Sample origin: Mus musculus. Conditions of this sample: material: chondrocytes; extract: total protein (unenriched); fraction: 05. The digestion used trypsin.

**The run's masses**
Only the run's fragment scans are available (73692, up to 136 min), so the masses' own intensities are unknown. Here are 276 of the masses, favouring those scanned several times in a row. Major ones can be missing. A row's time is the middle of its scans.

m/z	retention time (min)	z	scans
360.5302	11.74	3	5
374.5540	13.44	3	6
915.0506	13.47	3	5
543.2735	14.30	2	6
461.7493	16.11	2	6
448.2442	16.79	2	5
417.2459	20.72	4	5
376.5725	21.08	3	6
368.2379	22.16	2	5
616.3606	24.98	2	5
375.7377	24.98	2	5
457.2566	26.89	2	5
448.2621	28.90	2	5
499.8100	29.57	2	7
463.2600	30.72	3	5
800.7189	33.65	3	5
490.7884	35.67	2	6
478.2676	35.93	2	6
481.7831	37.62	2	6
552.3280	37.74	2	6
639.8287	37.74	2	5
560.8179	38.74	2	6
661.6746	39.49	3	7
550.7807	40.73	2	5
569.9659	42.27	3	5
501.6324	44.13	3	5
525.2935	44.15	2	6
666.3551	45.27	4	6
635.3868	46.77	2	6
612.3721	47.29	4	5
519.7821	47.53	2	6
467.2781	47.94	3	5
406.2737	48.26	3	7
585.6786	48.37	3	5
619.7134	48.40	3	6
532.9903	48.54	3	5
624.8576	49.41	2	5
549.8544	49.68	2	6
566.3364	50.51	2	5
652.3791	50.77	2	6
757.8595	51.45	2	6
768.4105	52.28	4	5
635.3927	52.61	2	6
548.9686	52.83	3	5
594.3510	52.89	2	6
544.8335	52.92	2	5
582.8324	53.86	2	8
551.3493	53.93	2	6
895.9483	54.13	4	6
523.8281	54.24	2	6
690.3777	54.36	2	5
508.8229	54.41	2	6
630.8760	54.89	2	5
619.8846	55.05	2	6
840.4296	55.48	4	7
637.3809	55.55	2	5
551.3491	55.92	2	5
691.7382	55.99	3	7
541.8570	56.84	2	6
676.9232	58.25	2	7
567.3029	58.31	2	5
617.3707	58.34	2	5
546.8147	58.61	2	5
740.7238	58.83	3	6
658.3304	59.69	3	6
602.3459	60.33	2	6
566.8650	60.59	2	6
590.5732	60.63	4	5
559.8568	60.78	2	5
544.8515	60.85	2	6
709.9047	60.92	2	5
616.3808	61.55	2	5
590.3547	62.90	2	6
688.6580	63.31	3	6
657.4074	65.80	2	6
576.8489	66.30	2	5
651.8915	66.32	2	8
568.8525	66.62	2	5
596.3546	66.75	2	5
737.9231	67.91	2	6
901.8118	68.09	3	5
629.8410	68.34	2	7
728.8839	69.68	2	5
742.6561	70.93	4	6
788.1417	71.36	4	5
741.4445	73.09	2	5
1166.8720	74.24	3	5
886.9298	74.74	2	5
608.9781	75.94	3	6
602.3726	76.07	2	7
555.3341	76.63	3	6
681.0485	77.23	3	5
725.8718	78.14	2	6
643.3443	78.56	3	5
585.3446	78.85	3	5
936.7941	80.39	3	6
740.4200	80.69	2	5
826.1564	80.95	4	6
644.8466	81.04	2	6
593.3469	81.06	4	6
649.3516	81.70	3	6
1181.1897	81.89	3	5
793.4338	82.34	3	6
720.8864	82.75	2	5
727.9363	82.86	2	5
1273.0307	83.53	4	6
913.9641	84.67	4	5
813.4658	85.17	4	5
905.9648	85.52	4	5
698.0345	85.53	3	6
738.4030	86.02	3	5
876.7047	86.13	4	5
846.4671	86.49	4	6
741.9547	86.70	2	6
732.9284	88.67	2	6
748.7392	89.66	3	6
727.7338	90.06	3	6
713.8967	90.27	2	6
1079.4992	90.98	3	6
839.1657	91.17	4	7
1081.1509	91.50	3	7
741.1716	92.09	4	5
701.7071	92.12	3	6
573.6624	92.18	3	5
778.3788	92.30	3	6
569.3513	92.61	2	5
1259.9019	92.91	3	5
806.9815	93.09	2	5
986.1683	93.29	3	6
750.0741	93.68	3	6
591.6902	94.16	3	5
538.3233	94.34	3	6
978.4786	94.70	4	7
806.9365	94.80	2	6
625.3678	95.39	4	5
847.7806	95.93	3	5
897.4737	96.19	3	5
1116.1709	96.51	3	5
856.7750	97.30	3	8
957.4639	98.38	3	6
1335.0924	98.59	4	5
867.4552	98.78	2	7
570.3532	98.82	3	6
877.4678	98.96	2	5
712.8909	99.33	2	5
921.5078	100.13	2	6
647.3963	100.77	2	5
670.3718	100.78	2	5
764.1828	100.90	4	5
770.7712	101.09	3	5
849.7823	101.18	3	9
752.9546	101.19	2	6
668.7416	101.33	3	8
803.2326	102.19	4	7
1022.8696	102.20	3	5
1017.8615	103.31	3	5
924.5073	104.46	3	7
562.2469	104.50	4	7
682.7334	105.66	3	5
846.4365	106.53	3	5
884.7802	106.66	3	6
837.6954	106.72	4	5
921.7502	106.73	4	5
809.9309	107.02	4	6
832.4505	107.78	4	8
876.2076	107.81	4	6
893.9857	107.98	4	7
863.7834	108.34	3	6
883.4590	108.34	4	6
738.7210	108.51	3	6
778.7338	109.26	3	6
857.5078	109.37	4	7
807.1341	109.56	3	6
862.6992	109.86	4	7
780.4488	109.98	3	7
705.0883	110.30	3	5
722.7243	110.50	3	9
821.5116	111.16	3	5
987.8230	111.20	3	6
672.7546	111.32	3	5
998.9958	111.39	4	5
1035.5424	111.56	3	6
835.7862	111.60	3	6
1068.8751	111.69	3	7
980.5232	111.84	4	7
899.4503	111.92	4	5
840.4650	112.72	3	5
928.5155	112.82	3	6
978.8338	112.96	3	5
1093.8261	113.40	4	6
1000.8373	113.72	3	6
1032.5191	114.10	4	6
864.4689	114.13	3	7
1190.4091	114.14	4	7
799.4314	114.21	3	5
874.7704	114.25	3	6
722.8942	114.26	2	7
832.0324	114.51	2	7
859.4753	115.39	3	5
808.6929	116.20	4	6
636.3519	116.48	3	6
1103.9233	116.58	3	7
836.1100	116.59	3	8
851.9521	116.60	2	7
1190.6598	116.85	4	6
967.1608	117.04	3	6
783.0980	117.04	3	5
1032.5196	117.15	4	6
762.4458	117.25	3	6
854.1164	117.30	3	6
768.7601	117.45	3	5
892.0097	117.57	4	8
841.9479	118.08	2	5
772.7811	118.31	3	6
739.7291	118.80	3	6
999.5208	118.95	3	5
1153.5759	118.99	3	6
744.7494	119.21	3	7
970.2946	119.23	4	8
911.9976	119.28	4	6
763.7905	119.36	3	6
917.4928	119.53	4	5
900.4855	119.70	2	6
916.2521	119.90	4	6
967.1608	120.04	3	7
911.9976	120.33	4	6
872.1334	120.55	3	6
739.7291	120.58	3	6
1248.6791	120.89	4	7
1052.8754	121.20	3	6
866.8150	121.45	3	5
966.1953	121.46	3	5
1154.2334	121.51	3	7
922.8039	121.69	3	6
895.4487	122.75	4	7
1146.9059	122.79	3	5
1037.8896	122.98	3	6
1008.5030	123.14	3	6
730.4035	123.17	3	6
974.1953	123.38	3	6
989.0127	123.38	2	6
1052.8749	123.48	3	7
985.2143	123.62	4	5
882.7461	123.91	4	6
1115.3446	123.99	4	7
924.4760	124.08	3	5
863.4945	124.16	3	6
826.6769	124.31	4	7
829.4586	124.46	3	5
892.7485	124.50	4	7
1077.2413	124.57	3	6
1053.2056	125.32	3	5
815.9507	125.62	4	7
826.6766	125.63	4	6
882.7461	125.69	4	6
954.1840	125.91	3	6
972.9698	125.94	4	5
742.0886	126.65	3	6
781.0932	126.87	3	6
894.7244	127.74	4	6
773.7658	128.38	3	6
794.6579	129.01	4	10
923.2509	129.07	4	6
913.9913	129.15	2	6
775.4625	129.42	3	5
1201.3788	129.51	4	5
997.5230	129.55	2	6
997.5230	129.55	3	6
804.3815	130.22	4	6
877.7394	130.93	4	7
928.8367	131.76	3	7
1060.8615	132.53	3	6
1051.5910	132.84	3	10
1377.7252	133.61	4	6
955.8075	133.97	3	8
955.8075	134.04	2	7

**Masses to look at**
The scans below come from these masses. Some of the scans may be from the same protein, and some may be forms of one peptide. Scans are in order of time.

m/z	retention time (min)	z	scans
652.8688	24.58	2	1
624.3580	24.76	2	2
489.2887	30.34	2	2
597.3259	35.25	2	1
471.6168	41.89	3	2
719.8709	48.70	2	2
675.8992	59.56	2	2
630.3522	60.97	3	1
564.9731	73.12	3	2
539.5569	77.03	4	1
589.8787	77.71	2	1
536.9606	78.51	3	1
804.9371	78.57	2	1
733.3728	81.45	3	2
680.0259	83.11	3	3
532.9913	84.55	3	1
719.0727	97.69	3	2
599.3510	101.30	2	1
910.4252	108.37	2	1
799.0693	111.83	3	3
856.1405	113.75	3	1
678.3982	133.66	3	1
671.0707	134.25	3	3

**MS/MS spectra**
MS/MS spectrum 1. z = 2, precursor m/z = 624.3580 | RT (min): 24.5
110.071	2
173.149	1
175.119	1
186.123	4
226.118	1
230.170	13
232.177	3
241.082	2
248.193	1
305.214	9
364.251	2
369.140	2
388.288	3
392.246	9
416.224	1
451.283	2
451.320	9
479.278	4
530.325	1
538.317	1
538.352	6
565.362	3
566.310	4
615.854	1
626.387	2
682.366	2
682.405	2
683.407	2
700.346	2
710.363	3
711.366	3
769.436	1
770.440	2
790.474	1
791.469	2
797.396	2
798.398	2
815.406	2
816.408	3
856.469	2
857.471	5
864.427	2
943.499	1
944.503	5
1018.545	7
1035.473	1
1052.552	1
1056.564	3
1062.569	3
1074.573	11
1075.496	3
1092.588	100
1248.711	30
Assigned peaks:
y1 +K[TMTpro]	451.32
y2 +S	538.35
y4 +GS	682.41
y5 +S	769.44
y6 +S	856.47
b1 +[TMTpro]-S	392.25
b2 +S	479.28
b3 +S	566.31
b5 +GS	710.36
b6 +S	797.40
a1	364.25
a2	451.28
a3	538.32
a5	682.37
tag ion	305.21
Peptide call: [TMTpro]-SSSGSSK[TMTpro]
Chance of being right: 0.98
Also possible: none found
Protein: Protein canopy homolog 3 (Cnpy3, Q9DAU1) (or a close relative)

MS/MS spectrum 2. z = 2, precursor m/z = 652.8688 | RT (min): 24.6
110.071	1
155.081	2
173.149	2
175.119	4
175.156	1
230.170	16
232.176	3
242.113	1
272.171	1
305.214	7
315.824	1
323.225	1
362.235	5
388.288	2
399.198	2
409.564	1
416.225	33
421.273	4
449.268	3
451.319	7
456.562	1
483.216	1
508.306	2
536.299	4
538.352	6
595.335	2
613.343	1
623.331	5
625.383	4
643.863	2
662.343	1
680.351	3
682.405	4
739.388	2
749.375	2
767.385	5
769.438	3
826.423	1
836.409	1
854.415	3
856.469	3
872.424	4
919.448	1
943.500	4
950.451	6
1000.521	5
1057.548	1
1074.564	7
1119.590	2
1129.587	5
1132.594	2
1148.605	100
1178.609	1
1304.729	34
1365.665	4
Relative to scan 1, this peptide measures about 57.02 Da heavier. Shared peaks include that scan's y1, y2, y4, y5 and y6. Moved by the same mass: scan 1's b1 to 449.27 (b2 here), b2 to 536.30 (b3 here), b3 to 623.33 (b4 here), b5 to 767.39 (b6 here), b6 to 854.42 (b7 here).
Assigned peaks:
y1 +K[TMTpro]	451.32
y2 +S	538.35
y3 +S	625.38
y4 +G	682.41
y5 +S	769.44
y6 +S	856.47
y7 +S	943.50
b1 +[TMTpro]-G	362.24
b2 +S	449.27
b3 +S	536.30
b4 +S	623.33
b5 +G	680.35
b6 +S	767.39
b7 +S	854.42
b5-H2O	662.34
b6-H2O	749.38
b7-H2O	836.41
a2	421.27
a3	508.31
a4	595.34
a6	739.39
a7	826.42
prec-H2O²⁺	643.86
prec	1304.73
tag ion	305.21
Peptide call: [TMTpro]-GSSSGSSK[TMTpro]
Chance of being right: 0.99
Also possible: none found
Protein: Protein canopy homolog 3 (Cnpy3, Q9DAU1)

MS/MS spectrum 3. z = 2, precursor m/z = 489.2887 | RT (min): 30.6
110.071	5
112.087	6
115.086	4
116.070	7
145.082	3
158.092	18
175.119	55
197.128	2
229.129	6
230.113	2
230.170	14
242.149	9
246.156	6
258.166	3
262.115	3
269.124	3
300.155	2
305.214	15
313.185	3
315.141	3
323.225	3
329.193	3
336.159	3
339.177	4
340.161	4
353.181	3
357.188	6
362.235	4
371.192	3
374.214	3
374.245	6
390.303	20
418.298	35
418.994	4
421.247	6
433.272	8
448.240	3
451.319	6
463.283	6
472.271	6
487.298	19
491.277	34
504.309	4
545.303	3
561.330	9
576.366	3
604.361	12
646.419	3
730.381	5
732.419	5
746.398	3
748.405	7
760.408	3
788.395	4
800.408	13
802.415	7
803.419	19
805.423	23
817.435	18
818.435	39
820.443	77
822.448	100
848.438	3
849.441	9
Assigned peaks:
y1 +R	175.12
y2 +A	246.16
y5 +VAA	487.30
b1 +[TMTpro]-G	362.24
b2 +E	491.28
b5 +VAA	732.42
y1-NH3	158.09
y2-NH3	229.13
a2	463.28
internal VAA	242.15
internal EVA	300.16
internal VAAA	313.19
internal EVAA	371.19
Imm-R-NH3	112.09
tag ion	305.21
Peptide call: [TMTpro]-GEVAAAR
Chance of being right: 0.80
Also possible: none found
Protein: Uncharacterized protein (Gm9768, Q8C7P0), if the peptide is right

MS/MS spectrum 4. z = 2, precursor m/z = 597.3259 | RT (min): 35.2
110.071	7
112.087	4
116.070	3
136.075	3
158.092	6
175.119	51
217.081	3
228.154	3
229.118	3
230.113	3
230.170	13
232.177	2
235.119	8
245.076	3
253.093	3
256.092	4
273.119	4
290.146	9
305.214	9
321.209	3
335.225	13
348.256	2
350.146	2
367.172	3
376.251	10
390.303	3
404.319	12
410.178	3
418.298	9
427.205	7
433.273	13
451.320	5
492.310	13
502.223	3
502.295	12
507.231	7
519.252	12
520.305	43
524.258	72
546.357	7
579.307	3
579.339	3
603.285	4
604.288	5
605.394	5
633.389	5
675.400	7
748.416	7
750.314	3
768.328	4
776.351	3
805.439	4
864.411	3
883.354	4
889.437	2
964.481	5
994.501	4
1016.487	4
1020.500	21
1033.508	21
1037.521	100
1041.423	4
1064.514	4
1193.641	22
Assigned peaks:
y1 +R	175.12
y2 +D	290.15
y4 +TQ	519.25
y6 +QE	776.35
b1 +[TMTpro]-L	418.30
b2 +Q	546.36
b3 +E	675.40
y1-NH3	158.09
y2-NH3	273.12
y4-NH3	502.22
a1	390.30
prec	1193.64
Imm-R-NH3	112.09
tag ion	305.21
Peptide call: [TMTpro]-LQETQDR
Chance of being right: 0.99
Also possible: none found
Protein: Transcription initiation factor TFIID subunit 7 (Taf7, Q9R1C0)

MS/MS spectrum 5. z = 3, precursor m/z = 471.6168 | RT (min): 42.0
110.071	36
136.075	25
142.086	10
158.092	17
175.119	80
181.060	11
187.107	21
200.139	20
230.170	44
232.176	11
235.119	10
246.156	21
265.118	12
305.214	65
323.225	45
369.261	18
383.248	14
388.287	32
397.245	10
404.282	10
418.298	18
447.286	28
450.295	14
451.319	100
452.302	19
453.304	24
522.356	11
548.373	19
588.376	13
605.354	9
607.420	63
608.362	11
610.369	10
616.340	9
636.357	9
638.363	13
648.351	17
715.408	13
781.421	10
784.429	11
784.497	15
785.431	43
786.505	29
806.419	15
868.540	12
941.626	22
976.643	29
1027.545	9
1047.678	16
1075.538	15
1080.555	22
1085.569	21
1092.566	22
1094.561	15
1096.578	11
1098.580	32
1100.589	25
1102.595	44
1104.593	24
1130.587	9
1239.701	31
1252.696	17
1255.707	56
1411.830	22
Assigned peaks:
y1 +R	175.12
y2 +K[TMTpro]	607.42
y4²⁺ +AD	397.25
b1 +[TMTpro]-L	418.30
b5	806.42
y1-NH3	158.09
tag ion	305.21
Peptide call: [TMTpro]-LSDADK[TMTpro]R
Chance of being right: 0.35
Also possible: [TMTpro]-LDDASK[TMTpro]R - 0.25

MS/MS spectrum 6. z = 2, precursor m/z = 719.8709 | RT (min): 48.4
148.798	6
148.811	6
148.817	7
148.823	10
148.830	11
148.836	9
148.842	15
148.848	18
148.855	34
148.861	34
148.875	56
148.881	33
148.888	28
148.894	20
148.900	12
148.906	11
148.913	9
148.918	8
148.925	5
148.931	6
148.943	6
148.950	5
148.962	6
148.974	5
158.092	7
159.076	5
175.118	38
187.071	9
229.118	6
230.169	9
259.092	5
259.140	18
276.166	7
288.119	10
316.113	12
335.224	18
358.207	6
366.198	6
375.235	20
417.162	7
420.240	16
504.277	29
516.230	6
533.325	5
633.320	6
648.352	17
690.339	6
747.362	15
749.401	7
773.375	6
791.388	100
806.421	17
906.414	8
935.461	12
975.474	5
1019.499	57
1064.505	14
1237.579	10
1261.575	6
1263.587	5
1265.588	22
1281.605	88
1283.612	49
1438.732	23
Assigned peaks:
y1 +R	175.12
y2 +T	276.17
y3 +V	375.24
y4 +E	504.28
y5 +E	633.32
y6 +G	690.34
y7 +T	791.39
y8 +D	906.41
y9 +L	1019.50
b1 +[TMTpro]-D	420.24
b2 +L	533.33
b3 +D	648.35
b4 +T	749.40
b5 +G	806.42
b6 +E	935.46
b7 +E	1064.51
y1-NH3	158.09
y2-NH3	259.14
y3-NH3	358.21
y7-H2O	773.38
prec	1438.73
internal TGE	288.12
internal GEE	316.11
internal TGEE	417.16
Peptide call: [TMTpro]-DLDTGEEVTR
Chance of being right: 0.99
Also possible: none found
Protein: Tubulin--tyrosine ligase-like protein 12 (Ttll12, Q3UDE2)

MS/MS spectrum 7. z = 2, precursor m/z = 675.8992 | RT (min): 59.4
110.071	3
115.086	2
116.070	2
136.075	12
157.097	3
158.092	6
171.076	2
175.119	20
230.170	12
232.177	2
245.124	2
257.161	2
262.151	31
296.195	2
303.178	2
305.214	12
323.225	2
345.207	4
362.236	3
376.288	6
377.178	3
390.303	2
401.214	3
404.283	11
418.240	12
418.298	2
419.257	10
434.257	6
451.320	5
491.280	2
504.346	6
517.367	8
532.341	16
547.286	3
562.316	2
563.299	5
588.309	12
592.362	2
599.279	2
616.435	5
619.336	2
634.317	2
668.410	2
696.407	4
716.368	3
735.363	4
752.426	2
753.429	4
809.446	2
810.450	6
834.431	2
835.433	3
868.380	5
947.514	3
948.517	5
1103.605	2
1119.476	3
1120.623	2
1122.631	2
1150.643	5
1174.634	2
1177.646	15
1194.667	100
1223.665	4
Assigned peaks:
y1 +R	175.12
y4 +SGV	418.24
y5 +E	547.29
y6 +S	634.32
y7 +T	735.36
y8 +V	834.43
y9 +I	947.51
b1 +[TMTpro]-V	404.28
b2 +I	517.37
b3 +V	616.44
y1-NH3	158.09
y2-NH3	257.16
y4-NH3	401.21
a1	376.29
tag ion	305.21
Peptide call: [TMTpro]-VIVTSESGVR
Chance of being right: 0.99
Also possible: none found
Protein: Tubulin--tyrosine ligase-like protein 12 (Ttll12, Q3UDE2)

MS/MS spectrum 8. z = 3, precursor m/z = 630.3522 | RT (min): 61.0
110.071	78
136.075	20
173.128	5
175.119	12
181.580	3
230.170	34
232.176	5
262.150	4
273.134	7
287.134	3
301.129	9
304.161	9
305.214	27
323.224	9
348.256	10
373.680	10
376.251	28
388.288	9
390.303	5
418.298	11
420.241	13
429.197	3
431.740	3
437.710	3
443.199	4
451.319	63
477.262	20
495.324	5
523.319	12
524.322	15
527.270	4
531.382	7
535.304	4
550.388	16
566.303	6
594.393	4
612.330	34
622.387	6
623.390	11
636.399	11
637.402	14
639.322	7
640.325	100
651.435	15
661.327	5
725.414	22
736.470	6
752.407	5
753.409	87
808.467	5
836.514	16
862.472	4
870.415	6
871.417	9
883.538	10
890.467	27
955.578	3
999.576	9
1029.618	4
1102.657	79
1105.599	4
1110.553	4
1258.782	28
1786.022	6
Assigned peaks:
y1 +K[TMTpro]	451.32
y2 +V	550.39
y3 +T	651.44
y5 +GQ	836.51
y6 +Y	999.58
b1 +[TMTpro]-D	420.24
b2 +G	477.26
b3 +Y	640.33
b4 +I	753.41
b5 +H	890.47
b6²⁺ +Y	527.27
b7 +G	1110.55
b9-H2O²⁺	661.33
a3	612.33
a4	725.41
a5	862.47
internal HY-CO	273.13
internal GQT	287.13
internal HY	301.13
Imm-H	110.07
Imm-Y	136.08
tag ion	305.21
Peptide call: [TMTpro]-DGYIHYGQTVK[TMTpro]
Chance of being right: 0.99
Also possible: none found
Protein: Recombining binding protein suppressor of hairless (Rbpj, P31266)

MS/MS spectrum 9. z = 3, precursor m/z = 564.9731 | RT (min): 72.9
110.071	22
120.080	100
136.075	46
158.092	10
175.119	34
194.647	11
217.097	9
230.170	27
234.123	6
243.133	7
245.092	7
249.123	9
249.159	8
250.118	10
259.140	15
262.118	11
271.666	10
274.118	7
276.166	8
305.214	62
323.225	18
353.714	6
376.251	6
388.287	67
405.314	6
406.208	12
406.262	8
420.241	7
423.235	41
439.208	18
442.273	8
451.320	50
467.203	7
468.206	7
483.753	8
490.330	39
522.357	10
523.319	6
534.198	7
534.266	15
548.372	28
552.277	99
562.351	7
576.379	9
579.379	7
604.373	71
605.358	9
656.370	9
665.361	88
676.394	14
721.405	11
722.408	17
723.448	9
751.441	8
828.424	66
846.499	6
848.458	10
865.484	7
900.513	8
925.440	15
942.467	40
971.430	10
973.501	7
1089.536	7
Assigned peaks:
y1 +R	175.12
y2 +T	276.17
y3 +F	423.24
y4 +E	552.28
y5 +I	665.36
y6 +Y	828.42
y7 +N	942.47
y8 +F	1089.54
b2 +K[TMTpro]G	490.33
b3 +N	604.37
b4 +F	751.44
b5 +N	865.48
y1-NH3	158.09
y2-NH3	259.14
y3-NH3	406.21
y4-H2O	534.27
y7-NH3	925.44
b5-NH3	848.46
a1	405.31
a3	576.38
a4	723.45
internal NF-CO	234.12
internal IE	243.13
internal FT	249.12
internal NF	262.12
Imm-F	120.08
Imm-Y	136.08
tag ion	305.21
Peptide call: K[TMTpro]GNFNYIEFTR
Chance of being right: 0.90
Also possible: [TMTpro]-KGNFNYIEFTR - 0.10
Protein: Myosin, light chain 12A, regulatory, non-sarcomeric (Myl12a, Q6ZWQ9)

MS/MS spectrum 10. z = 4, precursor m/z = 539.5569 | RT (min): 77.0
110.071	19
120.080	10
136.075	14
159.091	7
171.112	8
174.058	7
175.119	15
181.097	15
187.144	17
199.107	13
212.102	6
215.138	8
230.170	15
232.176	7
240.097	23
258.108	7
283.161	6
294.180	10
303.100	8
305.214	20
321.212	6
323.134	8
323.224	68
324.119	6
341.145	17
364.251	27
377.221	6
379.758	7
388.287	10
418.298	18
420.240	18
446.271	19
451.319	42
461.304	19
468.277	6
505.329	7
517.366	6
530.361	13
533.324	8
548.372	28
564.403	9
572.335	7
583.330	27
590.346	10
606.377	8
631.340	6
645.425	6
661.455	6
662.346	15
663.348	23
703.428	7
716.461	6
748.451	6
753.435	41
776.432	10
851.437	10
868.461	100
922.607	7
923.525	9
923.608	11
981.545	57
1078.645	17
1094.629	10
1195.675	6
Assigned peaks:
y1 +R	175.12
y4 +SIA	446.27
y5 +H	583.33
y7 +GL	753.44
y7²⁺	377.22
y8 +N[Deamidated]	868.46
y9 +I	981.55
y10 +I	1094.63
y11 +T	1195.68
y5-H2O²⁺	283.16
y8-NH3	851.44
Imm-H	110.07
tag ion	305.21
Peptide call: [TMTpro]-EQTLSPTIIN[Deamidated]GLHSIAR
Chance of being right: 0.99
Also possible: none found
Protein: Protein transport protein Sec31A (Sec31a, Q3UPL0)

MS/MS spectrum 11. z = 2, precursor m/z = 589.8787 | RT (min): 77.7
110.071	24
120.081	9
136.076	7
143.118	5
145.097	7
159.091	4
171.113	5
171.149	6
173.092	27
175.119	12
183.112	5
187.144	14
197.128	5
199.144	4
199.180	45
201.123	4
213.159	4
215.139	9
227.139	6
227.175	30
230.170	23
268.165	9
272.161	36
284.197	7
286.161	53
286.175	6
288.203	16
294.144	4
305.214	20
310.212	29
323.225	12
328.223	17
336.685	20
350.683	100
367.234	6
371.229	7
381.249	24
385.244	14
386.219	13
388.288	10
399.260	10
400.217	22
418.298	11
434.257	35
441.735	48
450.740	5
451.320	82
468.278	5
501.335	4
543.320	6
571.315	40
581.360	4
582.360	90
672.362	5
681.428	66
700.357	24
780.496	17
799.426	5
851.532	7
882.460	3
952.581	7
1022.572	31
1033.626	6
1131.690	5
Assigned peaks:
y1 +K[TMTpro]	451.32
y2 +M	582.36
y3 +V	681.43
y4 +V	780.50
y5 +A	851.53
y6 +T	952.58
b2 +LI	227.18
b3 +T	328.22
b4 +A	399.26
y6-NH3²⁺	468.28
b3-H2O	310.21
b4-H2O	381.25
a2	199.18
prec-NH3²⁺	581.36
internal ITA-H2O	268.17
internal TAV	272.16
internal ITA	286.18
internal TAVV	371.23
internal ITAV	385.24
tag ion	305.21
Peptide call: LITAVVMK[TMTpro]
Chance of being right: 0.99
Also possible: none found
Protein: Protein transport protein Sec31A (Sec31a, Q3UPL0)

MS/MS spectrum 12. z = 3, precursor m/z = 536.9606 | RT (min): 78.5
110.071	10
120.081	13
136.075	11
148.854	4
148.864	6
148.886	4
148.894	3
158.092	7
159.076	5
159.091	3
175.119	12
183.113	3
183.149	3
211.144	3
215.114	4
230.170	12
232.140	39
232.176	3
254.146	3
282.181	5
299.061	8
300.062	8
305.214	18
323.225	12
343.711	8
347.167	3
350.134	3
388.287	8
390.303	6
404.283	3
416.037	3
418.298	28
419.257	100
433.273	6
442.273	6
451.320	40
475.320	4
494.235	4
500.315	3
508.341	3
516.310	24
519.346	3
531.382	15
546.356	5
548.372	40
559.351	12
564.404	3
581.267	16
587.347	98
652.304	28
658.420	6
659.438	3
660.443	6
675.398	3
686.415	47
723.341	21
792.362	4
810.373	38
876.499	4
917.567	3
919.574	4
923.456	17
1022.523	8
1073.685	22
Assigned peaks:
y1 +R	175.12
y2 +G	232.14
y3 +D	347.17
y4 +F	494.24
y5 +S	581.27
y6 +A	652.30
y7 +A	723.34
y8 +S	810.37
y9 +L	923.46
y10 +V	1022.52
b1 +[TMTpro]-N	419.26
b2 +P	516.31
b3 +A	587.35
b4 +V	686.42
y1-NH3	158.09
y2-NH3	215.11
y8-H2O	792.36
a3	559.35
a4	658.42
internal SA	159.08
internal SFD	350.13
Imm-F	120.08
tag ion	305.21
Peptide call: [TMTpro]-NPAVLSAASFDGR
Chance of being right: 0.99
Also possible: none found
Protein: Protein transport protein Sec31A (Sec31a, Q3UPL0)

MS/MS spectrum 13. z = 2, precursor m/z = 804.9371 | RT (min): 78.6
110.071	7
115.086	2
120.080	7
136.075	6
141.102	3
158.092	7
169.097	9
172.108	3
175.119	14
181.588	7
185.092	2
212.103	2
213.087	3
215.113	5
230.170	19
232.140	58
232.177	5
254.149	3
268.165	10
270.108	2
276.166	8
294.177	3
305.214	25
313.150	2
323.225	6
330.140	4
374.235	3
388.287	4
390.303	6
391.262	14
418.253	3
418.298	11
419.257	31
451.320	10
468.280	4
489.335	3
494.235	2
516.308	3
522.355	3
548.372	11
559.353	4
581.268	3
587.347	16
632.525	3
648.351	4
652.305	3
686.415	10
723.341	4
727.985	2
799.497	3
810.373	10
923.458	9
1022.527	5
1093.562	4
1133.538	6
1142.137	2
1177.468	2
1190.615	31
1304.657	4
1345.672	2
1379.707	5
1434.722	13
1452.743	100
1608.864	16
The same neutral mass as scan 12, in a different charge state and at about the same time. Recurring here: that scan's y2, y4, y5, y6, y7, y8, y9 and y10.
Assigned peaks:
y1 +R	175.12
y2 +G	232.14
y4 +FD	494.24
y5 +S	581.27
y6 +A	652.31
y7 +A	723.34
y8 +S	810.37
y9 +L	923.46
y10 +V	1022.53
y11 +A	1093.56
y12 +P	1190.62
b1 +[TMTpro]-N	419.26
b2 +P	516.31
b3 +A	587.35
b4 +V	686.42
b5 +L	799.50
y1-NH3	158.09
y2-NH3	215.11
y3-NH3	330.14
a1	391.26
a3	559.35
prec	1608.86
internal PA-CO	141.10
internal PA	169.10
internal PAV	268.17
internal PAVLS	468.28
Imm-F	120.08
tag ion	305.21
Peptide call: [TMTpro]-NPAVLSAASFDGR
Chance of being right: 0.99
Also possible: none found
Protein: Protein transport protein Sec31A (Sec31a, Q3UPL0)

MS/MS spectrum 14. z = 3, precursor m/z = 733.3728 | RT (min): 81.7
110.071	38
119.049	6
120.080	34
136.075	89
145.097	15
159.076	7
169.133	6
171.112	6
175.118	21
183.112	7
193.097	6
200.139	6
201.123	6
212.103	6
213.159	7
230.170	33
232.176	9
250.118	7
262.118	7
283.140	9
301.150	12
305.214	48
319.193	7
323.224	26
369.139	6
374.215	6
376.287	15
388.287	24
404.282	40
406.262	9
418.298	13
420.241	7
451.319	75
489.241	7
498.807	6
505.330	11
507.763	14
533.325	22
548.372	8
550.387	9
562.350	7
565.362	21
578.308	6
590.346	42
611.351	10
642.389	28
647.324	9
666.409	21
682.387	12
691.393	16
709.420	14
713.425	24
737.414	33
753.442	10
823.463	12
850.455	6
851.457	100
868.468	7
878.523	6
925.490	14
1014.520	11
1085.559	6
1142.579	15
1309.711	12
Assigned peaks:
y1 +K[TMTpro]	451.32
y2 +N	565.36
y3 +T	666.41
y4 +S	753.44
y5 +N[Deamidated]	868.47
y6 +G	925.49
b1 +[TMTpro]-V	404.28
b2 +E	533.33
b3 +G	590.35
b4 +F	737.41
b5 +N	851.46
b6 +Y	1014.52
b7 +A	1085.56
b8 +G	1142.58
y5-H2O	850.46
a1	376.29
a2	505.33
a3	562.35
a4	709.42
a5	823.46
internal FN	262.12
Imm-F	120.08
Imm-Y	136.08
tag ion	305.21
Peptide call: [TMTpro]-VEGFNYAGMGN[Deamidated]STNK[TMTpro]
Chance of being right: 0.99
Also possible: none found
Protein: ATP-dependent RNA helicase A (Dhx9, O70133)

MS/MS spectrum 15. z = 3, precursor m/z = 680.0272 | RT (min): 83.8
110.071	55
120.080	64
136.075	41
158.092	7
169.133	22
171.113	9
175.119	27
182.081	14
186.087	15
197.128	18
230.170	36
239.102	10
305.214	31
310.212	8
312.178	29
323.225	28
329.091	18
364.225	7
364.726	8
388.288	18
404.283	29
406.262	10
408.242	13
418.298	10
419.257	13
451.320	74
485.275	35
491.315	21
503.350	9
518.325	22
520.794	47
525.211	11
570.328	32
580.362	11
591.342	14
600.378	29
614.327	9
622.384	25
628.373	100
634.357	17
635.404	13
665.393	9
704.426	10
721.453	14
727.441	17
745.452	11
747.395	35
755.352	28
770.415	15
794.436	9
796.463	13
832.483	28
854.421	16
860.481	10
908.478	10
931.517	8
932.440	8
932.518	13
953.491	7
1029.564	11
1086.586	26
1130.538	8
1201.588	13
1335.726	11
Assigned peaks:
y1 +Y	182.08
y2 +G	239.10
b3 +[TMTpro]-SAQ	591.34
b4 +L	704.43
b5 +Q	832.48
b6²⁺ +H	485.28
b7²⁺ +A	520.79
b8²⁺ +V	570.33
b9²⁺ +Q	634.36
b12²⁺ +SQG	770.42
Imm-H	110.07
Imm-F	120.08
Imm-Y	136.08
tag ion	305.21
Peptide call: [TMTpro]-SAQLQHAVQSQGFIGY
Chance of being right: 0.99
Also possible: none found
Protein: Protein transport protein Sec31A (Sec31a, Q3UPL0)

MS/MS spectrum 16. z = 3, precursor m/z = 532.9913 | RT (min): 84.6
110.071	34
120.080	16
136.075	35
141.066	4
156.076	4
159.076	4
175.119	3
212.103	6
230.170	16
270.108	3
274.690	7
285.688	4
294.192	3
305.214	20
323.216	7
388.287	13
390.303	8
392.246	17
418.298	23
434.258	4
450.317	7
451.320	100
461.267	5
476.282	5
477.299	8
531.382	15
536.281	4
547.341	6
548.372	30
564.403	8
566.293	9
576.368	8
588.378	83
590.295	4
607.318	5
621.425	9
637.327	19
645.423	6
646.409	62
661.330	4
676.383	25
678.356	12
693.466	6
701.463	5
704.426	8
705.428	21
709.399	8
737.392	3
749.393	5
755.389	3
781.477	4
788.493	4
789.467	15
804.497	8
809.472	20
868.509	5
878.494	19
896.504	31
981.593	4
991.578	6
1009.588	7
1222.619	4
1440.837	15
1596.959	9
Assigned peaks:
y1 +K[TMTpro]	451.32
y2 +H	588.38
y3 +L	701.46
y4 +S	788.49
y5²⁺ +Y	476.28
b1 +[TMTpro]-L	418.30
b2 +L	531.38
b3 +D	646.41
b4 +Y	809.47
b5 +S	896.50
b6 +L	1009.59
b5-H2O	878.49
b6-H2O	991.58
a1	390.30
a4	781.48
a5	868.51
a6	981.59
prec	1596.96
Imm-H	110.07
Imm-Y	136.08
tag ion	305.21
Peptide call: [TMTpro]-LLDYSLHK[TMTpro]
Chance of being right: 0.99
Also possible: none found
Protein: Protein canopy homolog 3 (Cnpy3, Q9DAU1)

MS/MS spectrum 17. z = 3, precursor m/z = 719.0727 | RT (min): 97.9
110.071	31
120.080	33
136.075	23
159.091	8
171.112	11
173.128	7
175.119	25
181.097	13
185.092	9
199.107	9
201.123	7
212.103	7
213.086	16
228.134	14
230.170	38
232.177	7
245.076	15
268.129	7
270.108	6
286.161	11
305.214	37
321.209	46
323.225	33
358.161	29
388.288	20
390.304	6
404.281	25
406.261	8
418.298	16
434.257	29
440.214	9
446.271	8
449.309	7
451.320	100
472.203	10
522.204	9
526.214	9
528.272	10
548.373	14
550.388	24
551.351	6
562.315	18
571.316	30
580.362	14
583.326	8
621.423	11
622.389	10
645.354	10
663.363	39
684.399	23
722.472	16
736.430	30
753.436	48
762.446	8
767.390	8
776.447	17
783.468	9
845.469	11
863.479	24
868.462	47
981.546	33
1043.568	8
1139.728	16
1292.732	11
The same neutral mass as scan 10, in a different charge state, but 21 min later. The peaks in common include that scan's y1, y4, y5, y7, y8 and y9.
Assigned peaks:
y1 +R	175.12
y4 +SIA	446.27
y5 +H	583.33
y7 +GL	753.44
y8 +N[Deamidated]	868.46
y9 +I	981.55
y12 +PTI	1292.73
b1 +[TMTpro]-E	434.26
b2 +Q	562.32
b3 +T	663.36
b4 +L	776.45
b5 +S	863.48
b3-H2O	645.35
b5-H2O	845.47
b7-H2O	1043.57
a1	406.26
Imm-H	110.07
tag ion	305.21
Peptide call: [TMTpro]-EQTLSPTIIN[Deamidated]GLHSIAR
Chance of being right: 0.99
Also possible: none found
Protein: Protein transport protein Sec31A (Sec31a, Q3UPL0)

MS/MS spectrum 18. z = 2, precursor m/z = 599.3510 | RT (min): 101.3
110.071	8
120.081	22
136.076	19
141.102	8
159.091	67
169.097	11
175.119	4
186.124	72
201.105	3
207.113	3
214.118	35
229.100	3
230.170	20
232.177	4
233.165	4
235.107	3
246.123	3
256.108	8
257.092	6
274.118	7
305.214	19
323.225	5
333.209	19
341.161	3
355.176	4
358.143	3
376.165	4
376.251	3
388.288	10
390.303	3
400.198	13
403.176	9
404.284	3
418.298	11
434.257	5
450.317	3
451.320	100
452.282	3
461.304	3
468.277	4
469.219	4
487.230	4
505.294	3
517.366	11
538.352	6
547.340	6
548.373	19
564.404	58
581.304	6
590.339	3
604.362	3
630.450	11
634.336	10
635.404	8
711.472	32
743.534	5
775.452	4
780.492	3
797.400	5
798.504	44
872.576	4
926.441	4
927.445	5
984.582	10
Assigned peaks:
y1 +K[TMTpro]	451.32
y2 +L	564.40
y3 +F	711.47
y4 +S	798.50
y5 +W	984.58
b2 +NV	214.12
b3 +W	400.20
b4 +S	487.23
y4-H2O	780.49
b4-H2O	469.22
a2	186.12
internal SF-CO	207.11
internal SF	235.11
internal WS-CO	246.12
internal WS-H2O	256.11
internal WS	274.12
Imm-F	120.08
Imm-W	159.09
tag ion	305.21
Peptide call: NVWSFLK[TMTpro]
Chance of being right: 0.98
Also possible: none found
Protein: Protein transport protein Sec31A (Sec31a, Q3UPL0)

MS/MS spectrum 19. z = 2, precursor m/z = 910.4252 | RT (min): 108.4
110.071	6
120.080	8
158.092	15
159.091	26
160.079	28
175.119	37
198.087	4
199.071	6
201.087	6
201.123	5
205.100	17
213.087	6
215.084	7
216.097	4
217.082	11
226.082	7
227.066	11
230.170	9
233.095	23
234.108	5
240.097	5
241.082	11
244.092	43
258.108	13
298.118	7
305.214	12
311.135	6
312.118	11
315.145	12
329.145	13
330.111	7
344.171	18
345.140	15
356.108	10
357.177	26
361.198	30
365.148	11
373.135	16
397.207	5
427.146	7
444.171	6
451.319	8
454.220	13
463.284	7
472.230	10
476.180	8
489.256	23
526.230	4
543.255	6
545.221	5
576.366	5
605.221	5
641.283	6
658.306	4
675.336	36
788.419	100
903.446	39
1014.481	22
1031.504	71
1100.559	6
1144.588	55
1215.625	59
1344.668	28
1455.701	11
Assigned peaks: none made
Peptide call: unassigned

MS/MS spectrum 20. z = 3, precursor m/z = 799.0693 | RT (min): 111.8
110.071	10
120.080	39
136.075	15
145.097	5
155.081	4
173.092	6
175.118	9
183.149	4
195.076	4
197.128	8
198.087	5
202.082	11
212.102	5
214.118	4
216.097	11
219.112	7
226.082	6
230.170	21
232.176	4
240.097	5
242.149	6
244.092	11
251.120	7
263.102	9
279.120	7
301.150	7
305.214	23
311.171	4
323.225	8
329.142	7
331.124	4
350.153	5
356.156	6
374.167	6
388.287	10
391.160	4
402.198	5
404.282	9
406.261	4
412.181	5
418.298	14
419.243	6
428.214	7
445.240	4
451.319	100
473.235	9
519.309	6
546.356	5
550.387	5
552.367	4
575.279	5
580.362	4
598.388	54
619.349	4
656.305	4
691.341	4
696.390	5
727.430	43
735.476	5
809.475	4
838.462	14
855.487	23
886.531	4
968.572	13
Assigned peaks:
y1 +K[TMTpro]	451.32
y2 +F	598.39
y3 +E	727.43
y4 +Q	855.49
y5 +I	968.57
b2 +AT	173.09
b4 +SN	374.17
b5 +V	473.24
b7 +FA	691.34
y4-NH3	838.46
y4-H2O²⁺	419.24
b2-H2O	155.08
b4-H2O	356.16
a2	145.10
a5	445.24
internal QS-H2O	198.09
internal SN	202.08
internal NV	214.12
internal QS	216.10
internal FA	219.11
internal QI	242.15
internal DQ	244.09
internal FD	263.10
internal SNV	301.15
internal DQS	331.12
internal FAM	350.15
internal FDQ	391.16
internal TSNV	402.20
Imm-F	120.08
tag ion	305.21
Peptide call: ATSNVFAMFDQSQIQEFK[TMTpro]
Chance of being right: 0.99
Also possible: none found
Protein: Myosin, light chain 12A, regulatory, non-sarcomeric (Myl12a, Q6ZWQ9) (or a close relative)

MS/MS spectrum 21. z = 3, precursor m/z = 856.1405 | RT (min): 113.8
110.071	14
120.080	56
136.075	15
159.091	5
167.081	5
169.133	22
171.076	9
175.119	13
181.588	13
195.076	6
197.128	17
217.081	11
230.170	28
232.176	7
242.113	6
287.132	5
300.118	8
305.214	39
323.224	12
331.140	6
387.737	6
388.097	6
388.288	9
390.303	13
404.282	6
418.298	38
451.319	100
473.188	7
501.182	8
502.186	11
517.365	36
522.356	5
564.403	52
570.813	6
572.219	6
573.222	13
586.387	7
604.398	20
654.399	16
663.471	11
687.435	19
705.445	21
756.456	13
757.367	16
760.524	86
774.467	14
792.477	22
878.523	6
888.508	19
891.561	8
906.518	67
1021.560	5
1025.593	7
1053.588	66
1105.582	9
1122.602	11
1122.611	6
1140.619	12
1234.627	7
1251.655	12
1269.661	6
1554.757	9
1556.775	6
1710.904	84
Assigned peaks:
y1 +K[TMTpro]	451.32
y2 +L	564.40
y3 +V	663.47
y4 +P	760.52
y5 +M	891.56
b1 +[TMTpro]-I	418.30
b2 +V	517.37
b3 +S	604.40
b4 +T	705.45
b5 +S	792.48
b6 +N	906.52
b7 +F	1053.59
b8 +S	1140.62
b9 +E	1269.66
b3-H2O	586.39
b4-H2O	687.44
b5-H2O	774.47
b6-H2O	888.51
b8-H2O	1122.61
b9-H2O	1251.66
a1	390.30
a6	878.52
a7	1025.59
internal PV-CO	169.13
internal PV	197.13
internal SE	217.08
Imm-F	120.08
tag ion	305.21
Peptide call: [TMTpro]-IVSTSNFSETSAFMPVLK[TMTpro]
Chance of being right: 0.99
Also possible: none found
Protein: Protein transport protein Sec31A (Sec31a, Q3UPL0)

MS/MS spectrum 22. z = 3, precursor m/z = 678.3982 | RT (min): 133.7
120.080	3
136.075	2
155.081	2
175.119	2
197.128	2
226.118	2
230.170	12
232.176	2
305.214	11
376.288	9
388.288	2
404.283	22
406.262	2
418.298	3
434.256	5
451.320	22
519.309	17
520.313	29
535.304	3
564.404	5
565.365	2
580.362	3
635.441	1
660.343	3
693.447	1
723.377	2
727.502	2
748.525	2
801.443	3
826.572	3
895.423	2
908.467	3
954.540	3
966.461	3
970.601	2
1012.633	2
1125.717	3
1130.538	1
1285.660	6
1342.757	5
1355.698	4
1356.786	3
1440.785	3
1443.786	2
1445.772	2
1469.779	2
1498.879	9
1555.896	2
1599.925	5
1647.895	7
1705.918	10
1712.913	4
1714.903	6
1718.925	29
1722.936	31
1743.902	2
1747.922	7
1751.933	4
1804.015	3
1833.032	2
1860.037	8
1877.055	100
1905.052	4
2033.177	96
Assigned peaks:
y1 +K[TMTpro]	451.32
y2 +L	564.40
y4 +AL	748.53
y6 +IE[Cation:Na]	1012.63
y7 +L	1125.72
y10 +PFE	1498.88
y11 +T	1599.93
b1 +[TMTpro]-E	434.26
b2 +T	535.30
b5 +PFE	908.47
b8 +LIE[Cation:Na]	1285.66
b10 +AL	1469.78
a1	406.26
prec	2033.18
Imm-F	120.08
tag ion	305.21
Peptide call: [TMTpro]-ETPFELIEALLK[TMTpro] with a sodium ion in place of a proton (+21.982 Da); the site is not settled
Chance of being right: 0.40
Also possible: none found
Protein: ATP-dependent RNA helicase A (Dhx9, O70133), if the peptide is right

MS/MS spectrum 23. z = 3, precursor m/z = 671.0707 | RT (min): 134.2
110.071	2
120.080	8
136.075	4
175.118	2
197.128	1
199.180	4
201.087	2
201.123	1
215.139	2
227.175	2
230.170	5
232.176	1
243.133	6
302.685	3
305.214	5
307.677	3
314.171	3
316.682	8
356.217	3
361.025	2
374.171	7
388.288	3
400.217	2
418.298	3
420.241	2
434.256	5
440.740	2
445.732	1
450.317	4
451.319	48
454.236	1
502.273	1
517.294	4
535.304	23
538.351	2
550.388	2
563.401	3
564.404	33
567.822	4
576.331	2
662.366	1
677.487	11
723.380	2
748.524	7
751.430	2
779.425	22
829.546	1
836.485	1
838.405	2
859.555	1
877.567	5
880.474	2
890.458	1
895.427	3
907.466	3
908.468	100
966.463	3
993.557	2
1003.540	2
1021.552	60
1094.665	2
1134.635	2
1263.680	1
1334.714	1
Assigned peaks:
y1 +K[TMTpro]	451.32
y2 +L	564.40
y3 +L	677.49
y4 +A	748.52
y5 +E	877.57
b1 +[TMTpro]-E	434.26
b2 +T	535.30
b4 +PF	779.43
b5 +E	908.47
b6 +L	1021.55
b7 +I	1134.64
b8 +E	1263.68
b9 +A	1334.71
y5-H2O	859.56
b2-H2O	517.29
b5-H2O	890.46
b6-H2O	1003.54
a4	751.43
a5	880.47
a6	993.56
internal LI-CO	199.18
internal EA	201.09
internal EL-CO	215.14
internal LI	227.18
internal EL	243.13
internal IEA	314.17
internal ELI	356.22
internal PFE	374.17
Imm-F	120.08
tag ion	305.21
Peptide call: [TMTpro]-ETPFELIEALLK[TMTpro]
Chance of being right: 0.99
Also possible: none found
Protein: ATP-dependent RNA helicase A (Dhx9, O70133)

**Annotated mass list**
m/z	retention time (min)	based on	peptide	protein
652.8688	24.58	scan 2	[TMTpro]-GSSSGSSK[TMTpro]	Cnpy3
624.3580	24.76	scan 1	[TMTpro]-SSSGSSK[TMTpro]	Cnpy3 (or a close relative)
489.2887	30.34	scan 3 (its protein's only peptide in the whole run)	[TMTpro]-GEVAAAR (uncertain)	Uncharacterized protein (Q8C7P0), if the peptide is right (rests on one peptide)
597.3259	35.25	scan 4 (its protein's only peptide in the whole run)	[TMTpro]-LQETQDR	Taf7 (rests on one peptide)
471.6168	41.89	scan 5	[TMTpro]-LSDADK[TMTpro]R (only a guess)	-
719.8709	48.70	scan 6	[TMTpro]-DLDTGEEVTR	Ttll12
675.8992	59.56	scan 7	[TMTpro]-VIVTSESGVR	Ttll12
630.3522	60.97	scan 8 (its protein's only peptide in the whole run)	[TMTpro]-DGYIHYGQTVK[TMTpro]	Rbpj (rests on one peptide)
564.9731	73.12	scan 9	K[TMTpro]GNFNYIEFTR (site uncertain)	Myl12a
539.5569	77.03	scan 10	[TMTpro]-EQTLSPTIIN[Deamidated]GLHSIAR	Sec31a
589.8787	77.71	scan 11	LITAVVMK[TMTpro]	Sec31a
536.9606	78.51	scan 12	[TMTpro]-NPAVLSAASFDGR	Sec31a
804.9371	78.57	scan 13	[TMTpro]-NPAVLSAASFDGR	Sec31a
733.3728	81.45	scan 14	[TMTpro]-VEGFNYAGMGN[Deamidated]STNK[TMTpro]	Dhx9
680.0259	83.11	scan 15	[TMTpro]-SAQLQHAVQSQGFIGY	Sec31a
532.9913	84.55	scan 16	[TMTpro]-LLDYSLHK[TMTpro]	Cnpy3
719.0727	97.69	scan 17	[TMTpro]-EQTLSPTIIN[Deamidated]GLHSIAR	Sec31a
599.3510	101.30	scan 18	NVWSFLK[TMTpro]	Sec31a
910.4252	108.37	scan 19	unlabelled	-
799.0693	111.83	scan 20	ATSNVFAMFDQSQIQEFK[TMTpro]	Myl12a (or a close relative)
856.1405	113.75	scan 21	[TMTpro]-IVSTSNFSETSAFMPVLK[TMTpro]	Sec31a
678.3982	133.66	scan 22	[TMTpro]-ETPFELIEALLK[TMTpro] with a sodium ion in place of a proton (+21.982 Da) (unlocalised) (only a guess)	Dhx9, if the peptide is right
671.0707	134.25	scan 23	[TMTpro]-ETPFELIEALLK[TMTpro]	Dhx9

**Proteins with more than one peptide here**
- Scans 1, 2 and 16: 3 peptides of Protein canopy homolog 3 (Cnpy3, Q9DAU1). These scans cover residues 107-114 and 235-242 of its 276 residues. 1 of the peptides could also come from a close relative.
- Scans 6 and 7: 2 peptides of Tubulin--tyrosine ligase-like protein 12 (Ttll12, Q3UDE2). These scans cover residues 96-105 and 226-235 of its 639 residues.
- Scans 9 and 20: 2 peptides of Myosin, light chain 12A, regulatory, non-sarcomeric (Myl12a, Q6ZWQ9). These scans cover residues 18-35 and 151-161 of its 172 residues. 1 of the peptides could also come from a close relative.
- Scans 10, 11, 12, 13, 15, 17, 18 and 21: 6 peptides of Protein transport protein Sec31A (Sec31a, Q3UPL0). These scans cover residues 315-327, 441-456, 471-477, 627-634, 1169-1185 and 1202-1219 of its 1230 residues.
- Scans 14 and 23: 2 peptides of ATP-dependent RNA helicase A (Dhx9, O70133). These scans cover residues 40-54 and 633-644 of its 1380 residues. Scan 22 may belong here too.